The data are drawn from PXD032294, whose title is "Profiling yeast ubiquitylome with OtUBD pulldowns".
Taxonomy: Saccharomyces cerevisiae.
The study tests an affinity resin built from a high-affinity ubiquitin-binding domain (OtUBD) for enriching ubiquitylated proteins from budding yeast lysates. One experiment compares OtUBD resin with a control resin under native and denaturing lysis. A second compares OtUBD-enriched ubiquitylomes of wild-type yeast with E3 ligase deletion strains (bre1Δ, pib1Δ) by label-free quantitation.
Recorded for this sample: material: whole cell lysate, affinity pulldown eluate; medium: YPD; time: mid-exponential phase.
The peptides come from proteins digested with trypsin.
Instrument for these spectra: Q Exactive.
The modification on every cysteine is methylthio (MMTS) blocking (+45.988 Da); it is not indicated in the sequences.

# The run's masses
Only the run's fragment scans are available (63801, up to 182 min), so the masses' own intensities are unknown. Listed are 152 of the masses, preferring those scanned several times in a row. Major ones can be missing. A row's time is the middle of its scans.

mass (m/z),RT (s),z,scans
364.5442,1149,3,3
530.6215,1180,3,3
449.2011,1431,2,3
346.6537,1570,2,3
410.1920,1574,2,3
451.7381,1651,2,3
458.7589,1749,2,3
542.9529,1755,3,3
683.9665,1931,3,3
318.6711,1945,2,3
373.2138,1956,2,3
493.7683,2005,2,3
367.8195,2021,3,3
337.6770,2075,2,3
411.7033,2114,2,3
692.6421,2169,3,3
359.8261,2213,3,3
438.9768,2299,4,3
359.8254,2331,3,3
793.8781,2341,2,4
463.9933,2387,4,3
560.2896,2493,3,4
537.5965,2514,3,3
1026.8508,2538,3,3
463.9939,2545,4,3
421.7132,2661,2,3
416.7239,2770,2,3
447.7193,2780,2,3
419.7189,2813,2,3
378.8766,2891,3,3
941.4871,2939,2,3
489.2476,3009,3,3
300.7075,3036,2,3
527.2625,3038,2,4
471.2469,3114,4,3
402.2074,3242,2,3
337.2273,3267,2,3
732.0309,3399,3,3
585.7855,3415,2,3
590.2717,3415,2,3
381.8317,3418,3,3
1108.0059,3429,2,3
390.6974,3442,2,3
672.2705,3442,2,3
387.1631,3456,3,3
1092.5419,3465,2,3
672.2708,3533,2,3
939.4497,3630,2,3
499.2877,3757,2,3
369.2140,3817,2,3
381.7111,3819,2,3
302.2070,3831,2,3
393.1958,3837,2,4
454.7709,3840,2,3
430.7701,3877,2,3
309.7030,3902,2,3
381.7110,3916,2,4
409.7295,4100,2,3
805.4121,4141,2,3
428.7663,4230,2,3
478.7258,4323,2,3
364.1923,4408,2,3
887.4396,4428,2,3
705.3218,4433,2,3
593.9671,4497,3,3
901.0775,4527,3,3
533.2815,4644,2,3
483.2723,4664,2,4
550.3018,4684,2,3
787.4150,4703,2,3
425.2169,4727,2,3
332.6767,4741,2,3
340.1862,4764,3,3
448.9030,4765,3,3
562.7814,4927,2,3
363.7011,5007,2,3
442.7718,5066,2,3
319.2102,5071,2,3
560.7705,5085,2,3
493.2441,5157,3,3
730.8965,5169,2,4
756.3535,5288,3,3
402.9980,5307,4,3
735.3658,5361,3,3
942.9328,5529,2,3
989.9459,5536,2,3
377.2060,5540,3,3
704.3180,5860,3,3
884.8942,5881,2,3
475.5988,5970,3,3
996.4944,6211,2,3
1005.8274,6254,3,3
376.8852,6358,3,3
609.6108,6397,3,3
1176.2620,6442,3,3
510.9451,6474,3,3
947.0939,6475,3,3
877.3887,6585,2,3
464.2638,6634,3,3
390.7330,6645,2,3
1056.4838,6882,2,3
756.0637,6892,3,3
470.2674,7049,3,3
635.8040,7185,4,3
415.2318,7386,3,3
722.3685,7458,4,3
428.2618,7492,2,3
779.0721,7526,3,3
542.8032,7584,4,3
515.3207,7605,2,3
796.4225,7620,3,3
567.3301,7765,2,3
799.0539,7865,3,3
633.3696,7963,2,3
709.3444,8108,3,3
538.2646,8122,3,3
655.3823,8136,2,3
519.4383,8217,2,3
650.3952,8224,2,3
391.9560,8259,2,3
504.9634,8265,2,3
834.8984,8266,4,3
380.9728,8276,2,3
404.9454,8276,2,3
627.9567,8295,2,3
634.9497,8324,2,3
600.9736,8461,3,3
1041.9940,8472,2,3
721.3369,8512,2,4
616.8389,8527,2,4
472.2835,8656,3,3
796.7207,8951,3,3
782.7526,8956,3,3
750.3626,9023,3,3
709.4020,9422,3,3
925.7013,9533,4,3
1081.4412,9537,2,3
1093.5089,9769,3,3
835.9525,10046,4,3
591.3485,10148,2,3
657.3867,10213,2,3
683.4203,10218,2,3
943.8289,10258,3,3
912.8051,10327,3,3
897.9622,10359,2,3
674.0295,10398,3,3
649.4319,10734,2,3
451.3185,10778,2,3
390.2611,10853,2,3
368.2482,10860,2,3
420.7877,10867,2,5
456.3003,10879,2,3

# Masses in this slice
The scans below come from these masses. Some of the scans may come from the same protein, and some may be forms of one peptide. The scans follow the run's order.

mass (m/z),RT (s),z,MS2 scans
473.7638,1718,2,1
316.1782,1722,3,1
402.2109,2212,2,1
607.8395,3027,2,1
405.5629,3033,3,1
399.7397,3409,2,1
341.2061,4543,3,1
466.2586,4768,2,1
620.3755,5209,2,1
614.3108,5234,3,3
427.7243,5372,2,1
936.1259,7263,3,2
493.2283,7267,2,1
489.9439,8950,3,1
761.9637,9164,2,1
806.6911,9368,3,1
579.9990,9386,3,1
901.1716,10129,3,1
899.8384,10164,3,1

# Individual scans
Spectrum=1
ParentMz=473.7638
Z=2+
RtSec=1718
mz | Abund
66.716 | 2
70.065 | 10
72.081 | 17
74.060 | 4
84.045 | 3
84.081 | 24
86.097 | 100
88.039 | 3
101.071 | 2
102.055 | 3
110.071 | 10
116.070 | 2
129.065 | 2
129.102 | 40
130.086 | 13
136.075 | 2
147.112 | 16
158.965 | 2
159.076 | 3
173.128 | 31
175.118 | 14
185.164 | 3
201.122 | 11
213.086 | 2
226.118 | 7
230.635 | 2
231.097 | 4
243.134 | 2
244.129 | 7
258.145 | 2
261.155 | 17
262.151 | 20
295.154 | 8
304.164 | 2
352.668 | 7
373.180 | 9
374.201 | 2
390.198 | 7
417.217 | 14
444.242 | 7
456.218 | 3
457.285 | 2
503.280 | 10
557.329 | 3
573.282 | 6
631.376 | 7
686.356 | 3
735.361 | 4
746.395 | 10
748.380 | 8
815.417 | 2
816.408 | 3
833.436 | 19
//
Leading candidate: LSDKIENK (0.99)
Protein: FACT complex subunit SPT16 (SPT16, P32558)
Identified fragments: 84.045 = immonium E-H2O, 84.081 = immonium K-NH3, 86.097 = immonium L/I, 88.039 = immonium D, 102.055 = immonium E, 129.102 = y1-H2O, 130.086 = y1-NH3, 147.112 = y1, 173.128 = a2, 201.122 = b2, 243.134 = IE internal, 244.129 = y2-NH3, 261.155 = y2, 390.198 = y3, 417.217 = y7++, 444.242 = b4, 503.280 = y4, 557.329 = b5, 631.376 = y5, 746.395 = y6, 815.417 = y7-H2O, 816.408 = y7-NH3, 833.436 = y7

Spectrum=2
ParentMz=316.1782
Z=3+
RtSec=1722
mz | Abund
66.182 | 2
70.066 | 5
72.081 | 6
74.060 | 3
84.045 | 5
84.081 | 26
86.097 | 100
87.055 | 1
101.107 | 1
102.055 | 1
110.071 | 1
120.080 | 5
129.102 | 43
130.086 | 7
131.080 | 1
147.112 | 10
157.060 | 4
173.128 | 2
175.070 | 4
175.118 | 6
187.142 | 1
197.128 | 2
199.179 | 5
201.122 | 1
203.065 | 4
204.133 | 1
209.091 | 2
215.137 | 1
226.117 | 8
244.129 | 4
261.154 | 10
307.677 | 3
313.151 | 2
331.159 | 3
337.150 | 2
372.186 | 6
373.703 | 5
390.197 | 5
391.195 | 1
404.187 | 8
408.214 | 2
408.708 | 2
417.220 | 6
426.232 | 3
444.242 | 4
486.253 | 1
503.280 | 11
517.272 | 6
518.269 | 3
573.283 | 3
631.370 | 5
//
Same neutral mass as scan 1, at another charge and at about the same time. Recurring here: that scan's b2, b4, y1, y2, y3, y4, y5 and y7++.
Leading candidate: LSDKIENK (0.99)
Protein: FACT complex subunit SPT16 (SPT16, P32558)
Identified fragments: 74.060 = y1++, 84.045 = immonium E-H2O, 84.081 = immonium K-NH3, 86.097 = immonium L/I, 87.055 = immonium N, 101.107 = immonium K, 102.055 = immonium E, 129.102 = y1-H2O, 130.086 = y1-NH3, 131.080 = y2++, 147.112 = y1, 173.128 = a2, 175.070 = SD-CO internal, 201.122 = b2, 203.065 = SD internal, 244.129 = y2-NH3, 261.154 = y2, 307.677 = y5-NH3++, 313.151 = SDK-H2O internal, 331.159 = SDK internal, 372.186 = y3-H2O, 373.703 = y6++, 390.197 = y3, 408.214 = y7-H2O++, 408.708 = y7-NH3++, 417.220 = y7++, 426.232 = b4-H2O, 444.242 = b4, 486.253 = y4-NH3, 503.280 = y4, 631.370 = y5

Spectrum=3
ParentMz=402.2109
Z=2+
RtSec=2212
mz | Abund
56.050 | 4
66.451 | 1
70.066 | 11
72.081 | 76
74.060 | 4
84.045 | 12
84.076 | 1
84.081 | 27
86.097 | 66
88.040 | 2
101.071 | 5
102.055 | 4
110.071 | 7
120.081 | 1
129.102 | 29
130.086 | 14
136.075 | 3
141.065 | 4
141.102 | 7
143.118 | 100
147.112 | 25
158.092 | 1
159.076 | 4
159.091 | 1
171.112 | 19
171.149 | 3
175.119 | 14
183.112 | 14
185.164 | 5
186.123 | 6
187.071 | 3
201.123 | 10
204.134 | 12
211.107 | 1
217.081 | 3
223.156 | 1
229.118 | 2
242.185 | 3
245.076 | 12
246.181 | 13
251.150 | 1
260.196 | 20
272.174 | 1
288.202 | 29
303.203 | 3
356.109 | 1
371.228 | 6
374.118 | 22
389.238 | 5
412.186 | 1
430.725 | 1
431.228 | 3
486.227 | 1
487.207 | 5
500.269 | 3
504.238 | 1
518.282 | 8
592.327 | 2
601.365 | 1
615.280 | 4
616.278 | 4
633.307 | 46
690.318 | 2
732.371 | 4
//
Leading candidate: AVDEELK (0.99)
Protein: FACT complex subunit SPT16 (SPT16, P32558)
Identified fragments: 72.081 = immonium V, 84.045 = immonium E-H2O, 84.081 = immonium K-NH3, 86.097 = immonium L/I, 88.040 = immonium D, 102.055 = immonium E, 129.102 = y1-H2O, 130.086 = y1-NH3, 143.118 = a2, 147.112 = y1, 171.112 = b2, 217.081 = DE-CO internal, 242.185 = y2-H2O, 245.076 = DE internal, 260.196 = y2, 356.109 = DEE-H2O internal, 371.228 = y3-H2O, 374.118 = DEE internal, 389.238 = y3, 500.269 = y4-H2O, 518.282 = y4, 616.278 = y5-NH3, 633.307 = y5, 732.371 = y6

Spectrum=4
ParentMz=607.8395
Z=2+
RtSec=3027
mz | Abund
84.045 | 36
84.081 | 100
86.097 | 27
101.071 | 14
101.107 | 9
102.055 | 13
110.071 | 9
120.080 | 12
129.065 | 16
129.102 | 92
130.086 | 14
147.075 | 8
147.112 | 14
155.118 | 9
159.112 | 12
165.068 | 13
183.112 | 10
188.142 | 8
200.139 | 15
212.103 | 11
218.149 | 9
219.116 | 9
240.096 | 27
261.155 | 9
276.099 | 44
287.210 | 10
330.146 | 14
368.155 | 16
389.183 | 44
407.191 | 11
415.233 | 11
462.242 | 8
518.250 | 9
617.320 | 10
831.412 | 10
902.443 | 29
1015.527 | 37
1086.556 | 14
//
Leading candidate: KALADVVQQDK (0.99)
Protein: FACT complex subunit SPT16 (SPT16, P32558)
Identified fragments: 84.045 = immonium Q-NH3, 84.081 = immonium K-NH3, 86.097 = immonium L/I, 101.071 = immonium Q, 101.107 = a1, 129.102 = y1-H2O, 130.086 = y1-NH3, 147.112 = y1, 183.112 = b2-NH3, 200.139 = b2, 518.250 = y4, 617.320 = y5, 831.412 = y7, 902.443 = y8, 1015.527 = y9, 1086.556 = y10

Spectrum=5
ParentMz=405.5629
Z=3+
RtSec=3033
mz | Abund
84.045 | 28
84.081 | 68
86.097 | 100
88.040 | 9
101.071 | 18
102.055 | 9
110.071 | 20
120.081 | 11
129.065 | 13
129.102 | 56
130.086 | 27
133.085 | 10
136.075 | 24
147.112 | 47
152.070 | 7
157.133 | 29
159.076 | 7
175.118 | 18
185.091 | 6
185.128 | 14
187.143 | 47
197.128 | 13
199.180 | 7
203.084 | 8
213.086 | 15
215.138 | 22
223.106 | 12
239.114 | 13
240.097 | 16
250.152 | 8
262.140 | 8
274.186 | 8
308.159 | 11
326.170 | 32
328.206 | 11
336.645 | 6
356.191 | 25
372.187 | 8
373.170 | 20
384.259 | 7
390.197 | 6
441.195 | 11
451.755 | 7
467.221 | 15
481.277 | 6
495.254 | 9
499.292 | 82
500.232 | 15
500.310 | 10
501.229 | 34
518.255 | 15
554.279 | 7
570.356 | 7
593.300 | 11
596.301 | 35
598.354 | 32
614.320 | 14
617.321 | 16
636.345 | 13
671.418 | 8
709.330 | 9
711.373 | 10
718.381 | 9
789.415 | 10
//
The same neutral mass as scan 4, in a different charge state and at about the same time. The peaks in common include scan 4's y1, y4 and y5.
Leading candidate: KALADVVQQDK (0.99)
Protein: FACT complex subunit SPT16 (SPT16, P32558)
Identified fragments: 84.045 = immonium Q-NH3, 84.081 = immonium K-NH3, 86.097 = immonium L/I, 88.040 = immonium D, 101.071 = immonium Q, 129.102 = y1-H2O, 130.086 = y1-NH3, 147.112 = y1, 262.140 = y2, 356.191 = VQQ internal, 372.187 = y3-H2O, 373.170 = y3-NH3, 384.259 = b4, 390.197 = y3, 481.277 = b5-H2O, 501.229 = y4-NH3, 518.255 = y4, 570.356 = a6, 598.354 = b6, 617.321 = y5

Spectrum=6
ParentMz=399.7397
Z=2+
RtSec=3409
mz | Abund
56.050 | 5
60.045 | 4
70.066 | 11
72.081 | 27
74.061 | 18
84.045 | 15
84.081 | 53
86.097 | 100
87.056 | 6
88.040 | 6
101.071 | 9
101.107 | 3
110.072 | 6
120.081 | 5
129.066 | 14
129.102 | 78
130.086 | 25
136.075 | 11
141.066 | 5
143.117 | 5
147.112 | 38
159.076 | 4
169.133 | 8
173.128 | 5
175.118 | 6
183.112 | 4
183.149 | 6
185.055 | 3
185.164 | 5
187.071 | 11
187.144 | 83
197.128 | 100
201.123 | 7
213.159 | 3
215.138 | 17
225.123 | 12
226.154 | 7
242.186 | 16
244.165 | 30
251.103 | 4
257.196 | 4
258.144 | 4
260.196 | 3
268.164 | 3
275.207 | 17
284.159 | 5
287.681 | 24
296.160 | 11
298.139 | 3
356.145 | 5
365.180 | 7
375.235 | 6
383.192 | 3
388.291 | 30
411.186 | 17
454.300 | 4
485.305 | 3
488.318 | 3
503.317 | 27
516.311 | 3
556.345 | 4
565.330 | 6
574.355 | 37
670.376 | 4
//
Leading candidate: [Gln->pyro-Glu]-QIADLKK (0.99)
Protein: FACT complex subunit SPT16 (SPT16, P32558)
Identified fragments: 84.045 = a1, 84.081 = immonium K-NH3, 86.097 = immonium L/I, 88.040 = immonium D, 101.071 = immonium Q, 101.107 = immonium K, 129.102 = y1-H2O, 130.086 = y1-NH3, 147.112 = y1, 159.076 = AD-CO internal, 187.071 = AD internal, 197.128 = a2, 225.123 = b2, 242.186 = LK internal, 257.196 = y2-H2O, 268.164 = a3, 275.207 = y2, 287.681 = y5++, 296.160 = b3, 383.192 = a4, 388.291 = y3, 411.186 = b4, 485.305 = y4-H2O, 503.317 = y4, 556.345 = y5-H2O, 574.355 = y5

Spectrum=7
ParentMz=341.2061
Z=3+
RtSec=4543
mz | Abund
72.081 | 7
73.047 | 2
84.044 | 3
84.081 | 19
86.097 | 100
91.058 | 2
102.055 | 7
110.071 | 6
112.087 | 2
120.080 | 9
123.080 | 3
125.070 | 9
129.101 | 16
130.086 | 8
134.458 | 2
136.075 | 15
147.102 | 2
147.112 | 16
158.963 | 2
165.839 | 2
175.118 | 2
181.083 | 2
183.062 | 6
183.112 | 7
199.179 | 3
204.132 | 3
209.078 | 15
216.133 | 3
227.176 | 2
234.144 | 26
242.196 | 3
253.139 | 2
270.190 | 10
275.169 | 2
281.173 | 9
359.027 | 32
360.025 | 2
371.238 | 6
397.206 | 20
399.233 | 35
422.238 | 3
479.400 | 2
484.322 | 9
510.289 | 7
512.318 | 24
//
Leading candidate: RIELLYSK (0.99)
Protein: FACT complex subunit SPT16 (SPT16, P32558)
Identified fragments: 84.044 = immonium E-H2O, 84.081 = immonium K-NH3, 86.097 = immonium L/I, 102.055 = immonium E, 112.087 = immonium R-NH3, 129.101 = y1-H2O, 130.086 = y1-NH3, 136.075 = immonium Y, 147.112 = y1, 199.179 = LL-CO internal, 216.133 = y2-H2O, 227.176 = LL internal, 234.144 = y2, 242.196 = a2, 270.190 = b2, 371.238 = a3, 397.206 = y3, 399.233 = b3, 484.322 = a4, 510.289 = y4, 512.318 = b4

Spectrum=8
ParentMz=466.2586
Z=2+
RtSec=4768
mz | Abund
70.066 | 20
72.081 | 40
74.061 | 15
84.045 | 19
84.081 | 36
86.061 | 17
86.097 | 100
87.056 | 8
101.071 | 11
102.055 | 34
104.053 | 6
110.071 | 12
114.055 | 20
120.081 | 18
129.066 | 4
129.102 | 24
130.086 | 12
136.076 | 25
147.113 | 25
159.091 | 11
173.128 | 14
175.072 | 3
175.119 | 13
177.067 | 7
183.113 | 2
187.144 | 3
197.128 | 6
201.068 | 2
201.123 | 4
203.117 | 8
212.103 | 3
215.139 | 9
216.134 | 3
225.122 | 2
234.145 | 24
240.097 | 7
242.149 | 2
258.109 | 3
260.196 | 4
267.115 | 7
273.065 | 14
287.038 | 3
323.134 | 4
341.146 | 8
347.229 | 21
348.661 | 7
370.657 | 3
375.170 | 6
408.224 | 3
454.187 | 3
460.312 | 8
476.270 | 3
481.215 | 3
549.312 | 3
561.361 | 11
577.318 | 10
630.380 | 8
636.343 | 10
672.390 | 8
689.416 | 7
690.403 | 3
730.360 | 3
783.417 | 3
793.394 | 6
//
Leading candidate: [Acetyl]-AEQTLLSK (0.99)
Protein: THO complex subunit 2 (THO2, P53552)
Identified fragments: 74.061 = immonium T, 84.045 = immonium E-H2O, 84.081 = immonium K-NH3, 86.061 = a1, 86.097 = immonium L/I, 101.071 = immonium Q, 102.055 = immonium E, 114.055 = b1, 129.102 = y1-H2O, 130.086 = y1-NH3, 147.113 = y1, 216.134 = y2-H2O, 234.145 = y2, 347.229 = y3, 460.312 = y4, 561.361 = y5, 672.390 = y6-NH3, 689.416 = y6

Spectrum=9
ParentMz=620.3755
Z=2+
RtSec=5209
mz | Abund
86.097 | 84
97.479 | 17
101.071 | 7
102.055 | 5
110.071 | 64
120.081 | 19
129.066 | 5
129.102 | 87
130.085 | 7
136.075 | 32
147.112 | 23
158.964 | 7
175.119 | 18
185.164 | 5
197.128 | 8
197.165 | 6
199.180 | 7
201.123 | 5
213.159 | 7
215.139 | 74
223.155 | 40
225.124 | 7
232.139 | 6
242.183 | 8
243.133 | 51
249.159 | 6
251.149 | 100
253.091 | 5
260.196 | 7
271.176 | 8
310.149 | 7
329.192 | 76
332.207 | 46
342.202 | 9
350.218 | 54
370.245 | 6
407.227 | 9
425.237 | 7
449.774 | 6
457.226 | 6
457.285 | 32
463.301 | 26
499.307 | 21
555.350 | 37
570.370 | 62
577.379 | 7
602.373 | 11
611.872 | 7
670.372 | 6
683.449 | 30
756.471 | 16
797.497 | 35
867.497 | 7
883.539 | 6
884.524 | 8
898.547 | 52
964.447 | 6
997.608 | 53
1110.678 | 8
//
Leading candidate: EIVTNILKPGR (0.99)
Protein: FACT complex subunit SPT16 (SPT16, P32558)
Identified fragments: 86.097 = immonium L/I, 102.055 = a1, 175.119 = y1, 185.164 = IV-CO internal, 201.123 = VT internal, 213.159 = IV internal, 215.139 = a2, 225.124 = b2-H2O, 232.139 = y2, 242.183 = LK internal, 243.133 = b2, 329.192 = y3, 342.202 = b3, 425.237 = b4-H2O, 449.774 = y8++, 457.285 = y4, 499.307 = y9++, 570.370 = y5, 670.372 = b6, 683.449 = y6, 797.497 = y7, 898.547 = y8, 997.608 = y9, 1110.678 = y10

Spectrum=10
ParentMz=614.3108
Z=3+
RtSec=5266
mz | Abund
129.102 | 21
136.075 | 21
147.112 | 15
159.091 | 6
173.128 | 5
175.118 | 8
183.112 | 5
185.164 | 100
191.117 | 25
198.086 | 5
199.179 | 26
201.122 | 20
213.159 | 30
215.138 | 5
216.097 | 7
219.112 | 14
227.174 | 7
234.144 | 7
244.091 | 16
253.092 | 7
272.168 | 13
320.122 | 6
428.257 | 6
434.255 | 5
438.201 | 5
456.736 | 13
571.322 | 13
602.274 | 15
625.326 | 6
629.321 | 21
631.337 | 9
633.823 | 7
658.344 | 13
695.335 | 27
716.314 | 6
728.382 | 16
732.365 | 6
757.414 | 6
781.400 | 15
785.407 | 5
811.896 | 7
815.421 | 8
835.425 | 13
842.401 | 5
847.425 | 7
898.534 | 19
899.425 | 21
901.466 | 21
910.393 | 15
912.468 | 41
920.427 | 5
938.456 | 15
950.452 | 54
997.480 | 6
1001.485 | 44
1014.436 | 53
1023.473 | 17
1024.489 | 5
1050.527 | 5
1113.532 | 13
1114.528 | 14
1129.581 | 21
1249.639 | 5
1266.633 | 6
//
Leading candidate: FANEIHDIGSVSHSLSK (0.99)
Protein: Serine/threonine-protein kinase PSK2 (PSK2, Q08217)
Identified fragments: 129.102 = y1-H2O, 147.112 = y1, 191.117 = a2, 219.112 = b2, 234.144 = y2, 434.255 = y4, 571.322 = y5, 633.823 = y12++, 658.344 = y6, 695.335 = b13-H2O++, 757.414 = y7, 811.896 = y15++, 847.425 = y16++, 901.466 = y9, 997.480 = b9, 1129.581 = y11, 1266.633 = y12

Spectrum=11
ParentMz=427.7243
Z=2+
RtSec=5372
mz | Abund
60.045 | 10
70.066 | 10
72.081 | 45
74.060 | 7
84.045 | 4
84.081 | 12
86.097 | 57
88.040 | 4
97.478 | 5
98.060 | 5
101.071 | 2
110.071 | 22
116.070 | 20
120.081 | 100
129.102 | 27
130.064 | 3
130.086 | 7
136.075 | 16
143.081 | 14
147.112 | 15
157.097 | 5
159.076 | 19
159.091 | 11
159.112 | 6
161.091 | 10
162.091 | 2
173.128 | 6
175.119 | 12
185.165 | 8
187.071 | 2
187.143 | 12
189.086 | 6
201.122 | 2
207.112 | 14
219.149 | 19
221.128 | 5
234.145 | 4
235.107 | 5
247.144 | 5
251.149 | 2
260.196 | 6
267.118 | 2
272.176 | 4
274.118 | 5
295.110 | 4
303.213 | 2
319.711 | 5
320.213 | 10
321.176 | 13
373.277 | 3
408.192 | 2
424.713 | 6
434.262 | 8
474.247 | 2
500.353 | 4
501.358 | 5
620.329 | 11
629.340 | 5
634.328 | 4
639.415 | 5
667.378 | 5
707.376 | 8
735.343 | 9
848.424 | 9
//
Leading candidate: FSWISSK (0.99)
Protein: THO complex subunit 2 (THO2, P53552)
Identified fragments: 60.045 = immonium S, 84.081 = immonium K-NH3, 86.097 = immonium L/I, 120.081 = immonium F, 129.102 = y1-H2O, 130.086 = y1-NH3, 147.112 = y1, 159.091 = immonium W, 207.112 = a2, 234.145 = y2, 235.107 = b2, 321.176 = y3, 434.262 = y4, 707.376 = y6

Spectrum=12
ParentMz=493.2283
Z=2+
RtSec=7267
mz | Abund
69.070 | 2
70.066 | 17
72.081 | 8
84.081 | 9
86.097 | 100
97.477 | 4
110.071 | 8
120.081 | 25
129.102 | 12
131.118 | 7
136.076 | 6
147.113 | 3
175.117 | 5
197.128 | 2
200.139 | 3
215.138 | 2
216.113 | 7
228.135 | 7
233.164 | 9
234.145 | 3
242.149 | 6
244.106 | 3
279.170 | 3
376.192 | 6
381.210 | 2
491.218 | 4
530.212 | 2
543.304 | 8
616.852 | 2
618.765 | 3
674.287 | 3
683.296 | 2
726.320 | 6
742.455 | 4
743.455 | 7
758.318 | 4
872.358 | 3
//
Leading candidate: LNLDCFSK (0.99)
Protein: Uncharacterized protein ANR2 (ANR2, P36090)
Identified fragments: 84.081 = immonium K-NH3, 86.097 = immonium L/I, 120.081 = immonium F, 129.102 = y1-H2O, 147.113 = y1, 200.139 = a2, 228.135 = b2, 234.145 = y2, 381.210 = y3, 530.212 = y4, 758.318 = y6, 872.358 = y7

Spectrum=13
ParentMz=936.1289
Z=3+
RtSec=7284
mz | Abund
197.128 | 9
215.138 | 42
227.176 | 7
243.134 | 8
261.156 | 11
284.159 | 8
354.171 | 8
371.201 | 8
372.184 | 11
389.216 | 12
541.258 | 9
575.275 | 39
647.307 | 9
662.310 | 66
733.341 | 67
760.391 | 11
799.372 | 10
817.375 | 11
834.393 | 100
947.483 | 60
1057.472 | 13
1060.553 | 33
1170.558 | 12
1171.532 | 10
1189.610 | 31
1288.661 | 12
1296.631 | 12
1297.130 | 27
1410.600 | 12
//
Leading candidate: LTSSSTIEESPEKEVEILTASGEQNK (0.90)
Protein: Uncharacterized protein ANR2 (ANR2, P36090)
Identified fragments: 197.128 = b2-H2O, 215.138 = b2, 227.176 = IL internal, 243.134 = IE internal, 261.156 = y2, 284.159 = b3-H2O, 371.201 = y3-H2O, 372.184 = y3-NH3, 389.216 = y3, 575.275 = y5, 662.310 = y6, 733.341 = y7, 817.375 = y8-NH3, 834.393 = y8, 947.483 = y9, 1060.553 = y10, 1189.610 = y11, 1288.661 = y12, 1296.631 = y24++, 1297.130 = y24++ iso1

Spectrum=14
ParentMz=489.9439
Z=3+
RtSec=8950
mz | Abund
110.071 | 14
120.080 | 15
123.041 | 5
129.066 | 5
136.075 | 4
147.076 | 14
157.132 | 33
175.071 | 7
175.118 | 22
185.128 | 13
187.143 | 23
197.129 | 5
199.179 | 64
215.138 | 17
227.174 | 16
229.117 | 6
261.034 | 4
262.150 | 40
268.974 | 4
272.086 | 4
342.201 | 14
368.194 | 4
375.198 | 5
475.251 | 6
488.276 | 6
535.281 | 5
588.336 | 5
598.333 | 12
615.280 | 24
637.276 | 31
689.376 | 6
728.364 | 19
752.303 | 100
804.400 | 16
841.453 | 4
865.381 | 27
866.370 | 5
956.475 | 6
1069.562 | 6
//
Leading candidate: ALTLLDLIHTDSR (0.99)
Protein: Serine/threonine-protein kinase PSK2 (PSK2, Q08217)
Identified fragments: 110.071 = immonium H, 157.132 = a2, 175.118 = y1, 185.128 = b2, 262.150 = y2, 342.201 = LLD internal, 535.281 = y9++, 615.280 = y5, 728.364 = y6, 841.453 = y7, 956.475 = y8, 1069.562 = y9

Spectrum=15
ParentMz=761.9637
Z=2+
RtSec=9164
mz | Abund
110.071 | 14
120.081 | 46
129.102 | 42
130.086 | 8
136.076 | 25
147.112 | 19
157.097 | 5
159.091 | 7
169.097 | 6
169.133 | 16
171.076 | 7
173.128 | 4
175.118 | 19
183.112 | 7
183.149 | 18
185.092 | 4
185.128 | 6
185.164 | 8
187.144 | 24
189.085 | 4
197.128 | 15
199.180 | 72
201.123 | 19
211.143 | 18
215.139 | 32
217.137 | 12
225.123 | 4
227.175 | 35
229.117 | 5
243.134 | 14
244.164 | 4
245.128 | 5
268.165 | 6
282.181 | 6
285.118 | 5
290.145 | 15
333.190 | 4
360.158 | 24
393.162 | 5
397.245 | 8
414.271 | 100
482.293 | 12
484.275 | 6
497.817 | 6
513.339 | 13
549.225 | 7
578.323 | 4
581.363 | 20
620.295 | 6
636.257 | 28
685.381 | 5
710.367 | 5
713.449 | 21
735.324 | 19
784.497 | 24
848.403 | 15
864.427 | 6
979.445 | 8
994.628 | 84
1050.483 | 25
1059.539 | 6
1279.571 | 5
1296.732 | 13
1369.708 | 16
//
Leading candidate: LISTNPLASLVPAVK (0.99)
Protein: THO complex subunit 2 (THO2, P53552)
Identified fragments: 129.102 = y1-H2O, 130.086 = y1-NH3, 147.112 = y1, 199.180 = a2, 227.175 = b2, 268.165 = VPA internal, 282.181 = PLA internal, 397.245 = b4-H2O, 414.271 = y4, 482.293 = PLASL internal, 497.817 = y10++, 513.339 = y5, 581.363 = PLASLV internal, 713.449 = y7, 784.497 = y8, 994.628 = y10

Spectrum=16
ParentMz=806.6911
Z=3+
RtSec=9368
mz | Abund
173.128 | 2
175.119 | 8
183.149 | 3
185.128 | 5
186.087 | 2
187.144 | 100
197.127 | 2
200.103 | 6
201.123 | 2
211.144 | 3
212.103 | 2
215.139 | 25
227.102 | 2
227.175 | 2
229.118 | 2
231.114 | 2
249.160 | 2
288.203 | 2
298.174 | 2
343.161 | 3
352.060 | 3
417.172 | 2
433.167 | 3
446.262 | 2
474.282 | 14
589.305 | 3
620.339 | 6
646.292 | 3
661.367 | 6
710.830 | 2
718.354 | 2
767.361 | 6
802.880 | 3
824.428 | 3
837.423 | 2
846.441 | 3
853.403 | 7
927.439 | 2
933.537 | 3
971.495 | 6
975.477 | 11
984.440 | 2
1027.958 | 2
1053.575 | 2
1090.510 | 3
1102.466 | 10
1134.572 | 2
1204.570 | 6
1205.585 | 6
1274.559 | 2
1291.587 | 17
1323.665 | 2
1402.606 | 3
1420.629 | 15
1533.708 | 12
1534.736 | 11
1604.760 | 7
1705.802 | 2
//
Leading candidate: TLCSDFTALESNDEKEDWLR (0.99)
Protein: THO complex subunit 2 (THO2, P53552)
Identified fragments: 175.119 = y1, 185.128 = AL internal, 187.144 = a2, 197.127 = b2-H2O, 215.139 = b2, 288.203 = y2, 352.060 = CSD internal, 474.282 = y3, 589.305 = y4, 646.292 = y10++, 710.830 = y11++, 718.354 = y5, 767.361 = y12++, 802.880 = y13++, 846.441 = y6, 853.403 = y14++, 975.477 = y7, 984.440 = y16++, 1027.958 = y17++, 1090.510 = y8, 1102.466 = y18++, 1204.570 = y9, 1274.559 = y10-NH3, 1291.587 = y10, 1402.606 = y11-H2O, 1420.629 = y11, 1533.708 = y12, 1604.760 = y13, 1705.802 = y14

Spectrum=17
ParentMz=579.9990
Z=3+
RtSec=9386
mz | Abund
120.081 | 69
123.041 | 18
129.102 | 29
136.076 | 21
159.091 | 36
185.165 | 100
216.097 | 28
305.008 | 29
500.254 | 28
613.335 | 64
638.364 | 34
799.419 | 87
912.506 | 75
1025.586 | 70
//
Leading candidate: VLNTNAVLLWITHSR selected as M+1 (0.90)
Protein: Serine/threonine-protein kinase PSK2 (PSK2, Q08217)
Identified fragments: 159.091 = immonium W, 185.165 = a2, 216.097 = NT internal, 500.254 = y4, 613.335 = b6, 799.419 = y6, 912.506 = y7, 1025.586 = y8

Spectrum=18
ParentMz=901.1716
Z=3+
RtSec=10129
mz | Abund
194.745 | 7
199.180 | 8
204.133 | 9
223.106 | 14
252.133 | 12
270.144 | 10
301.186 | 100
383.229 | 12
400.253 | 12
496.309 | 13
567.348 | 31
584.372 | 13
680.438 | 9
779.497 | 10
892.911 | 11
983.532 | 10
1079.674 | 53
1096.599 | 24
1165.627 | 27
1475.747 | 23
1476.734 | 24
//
Leading candidate: TTILHNW[Trp->Kynurenin]LLSYEFPATLIALVPGK (0.35)
Protein: FACT complex subunit SPT16 (SPT16, P32558), if the peptide is right
Identified fragments: 204.133 = y2, 252.133 = PAT-H2O internal, 270.144 = PAT internal, 301.186 = y3, 383.229 = y4-NH3, 400.253 = y4, 496.309 = y5-NH3, 567.348 = y6-NH3, 584.372 = y6, 680.438 = y7-NH3, 983.532 = b8, 1079.674 = y11, 1096.599 = b9, 1165.627 = b10-H2O, 1475.747 = b12

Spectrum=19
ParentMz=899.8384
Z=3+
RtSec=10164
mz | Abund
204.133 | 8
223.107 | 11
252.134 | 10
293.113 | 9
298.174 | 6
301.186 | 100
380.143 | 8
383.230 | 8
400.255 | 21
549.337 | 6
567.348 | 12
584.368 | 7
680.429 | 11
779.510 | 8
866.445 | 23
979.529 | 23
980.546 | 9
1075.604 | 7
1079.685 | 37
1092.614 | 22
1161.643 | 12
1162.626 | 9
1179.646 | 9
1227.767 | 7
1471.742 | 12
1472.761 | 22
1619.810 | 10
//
Leading candidate: TTILHNWLLSYEFPATLIALVPGK (0.90)
Protein: FACT complex subunit SPT16 (SPT16, P32558)
Identified fragments: 204.133 = y2, 293.113 = YE internal, 298.174 = b3-H2O, 301.186 = y3, 380.143 = SYE internal, 383.230 = y4-NH3, 400.255 = y4, 567.348 = y6-NH3, 584.368 = y6, 680.429 = y7-NH3, 866.445 = b7, 979.529 = b8, 1079.685 = y11, 1092.614 = b9, 1161.643 = b10-H2O, 1162.626 = b10-NH3, 1179.646 = b10, 1471.742 = b12

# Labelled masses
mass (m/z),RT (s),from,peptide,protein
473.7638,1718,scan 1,LSDKIENK,SPT16
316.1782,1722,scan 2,LSDKIENK,SPT16
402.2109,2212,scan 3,AVDEELK,SPT16
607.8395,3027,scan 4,KALADVVQQDK,SPT16
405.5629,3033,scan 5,KALADVVQQDK,SPT16
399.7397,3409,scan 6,[Gln->pyro-Glu]-QIADLKK,SPT16
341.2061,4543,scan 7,RIELLYSK,SPT16
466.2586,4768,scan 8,[Acetyl]-AEQTLLSK,THO2
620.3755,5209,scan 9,EIVTNILKPGR,SPT16
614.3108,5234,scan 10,FANEIHDIGSVSHSLSK,PSK2
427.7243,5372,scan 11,FSWISSK,THO2
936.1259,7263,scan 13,LTSSSTIEESPEKEVEILTASGEQNK,ANR2
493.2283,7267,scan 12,LNLDCFSK,ANR2
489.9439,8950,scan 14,ALTLLDLIHTDSR,PSK2
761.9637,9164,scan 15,LISTNPLASLVPAVK,THO2
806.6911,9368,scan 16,TLCSDFTALESNDEKEDWLR,THO2
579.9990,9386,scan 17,VLNTNAVLLWITHSR selected as M+1,PSK2
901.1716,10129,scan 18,TTILHNW[Trp->Kynurenin]LLSYEFPATLIALVPGK (only a guess),"SPT16, if the peptide is right"
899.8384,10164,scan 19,TTILHNWLLSYEFPATLIALVPGK,SPT16

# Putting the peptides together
- Scans 1, 2, 3, 4, 5, 6, 7, 9 and 19: 7 peptides of FACT complex subunit SPT16 (SPT16, P32558). These scans cover residues 14-21, 48-71, 205-211, 217-224, 326-336, 642-648 and 658-668 of its 1035 residues. Scan 18 may belong here too.
- Scans 8, 11, 15 and 16: 4 peptides of THO complex subunit 2 (THO2, P53552). These scans cover residues 2-9, 43-62, 142-148 and 661-675 of its 1597 residues.
- Scans 10, 14 and 17: 3 peptides of Serine/threonine-protein kinase PSK2 (PSK2, Q08217). These scans cover residues 322-334, 444-460 and 639-653 of its 1101 residues.
- Scans 12 and 13: 2 peptides of Uncharacterized protein ANR2 (ANR2, P36090). These scans cover residues 325-350 and 478-485 of its 516 residues.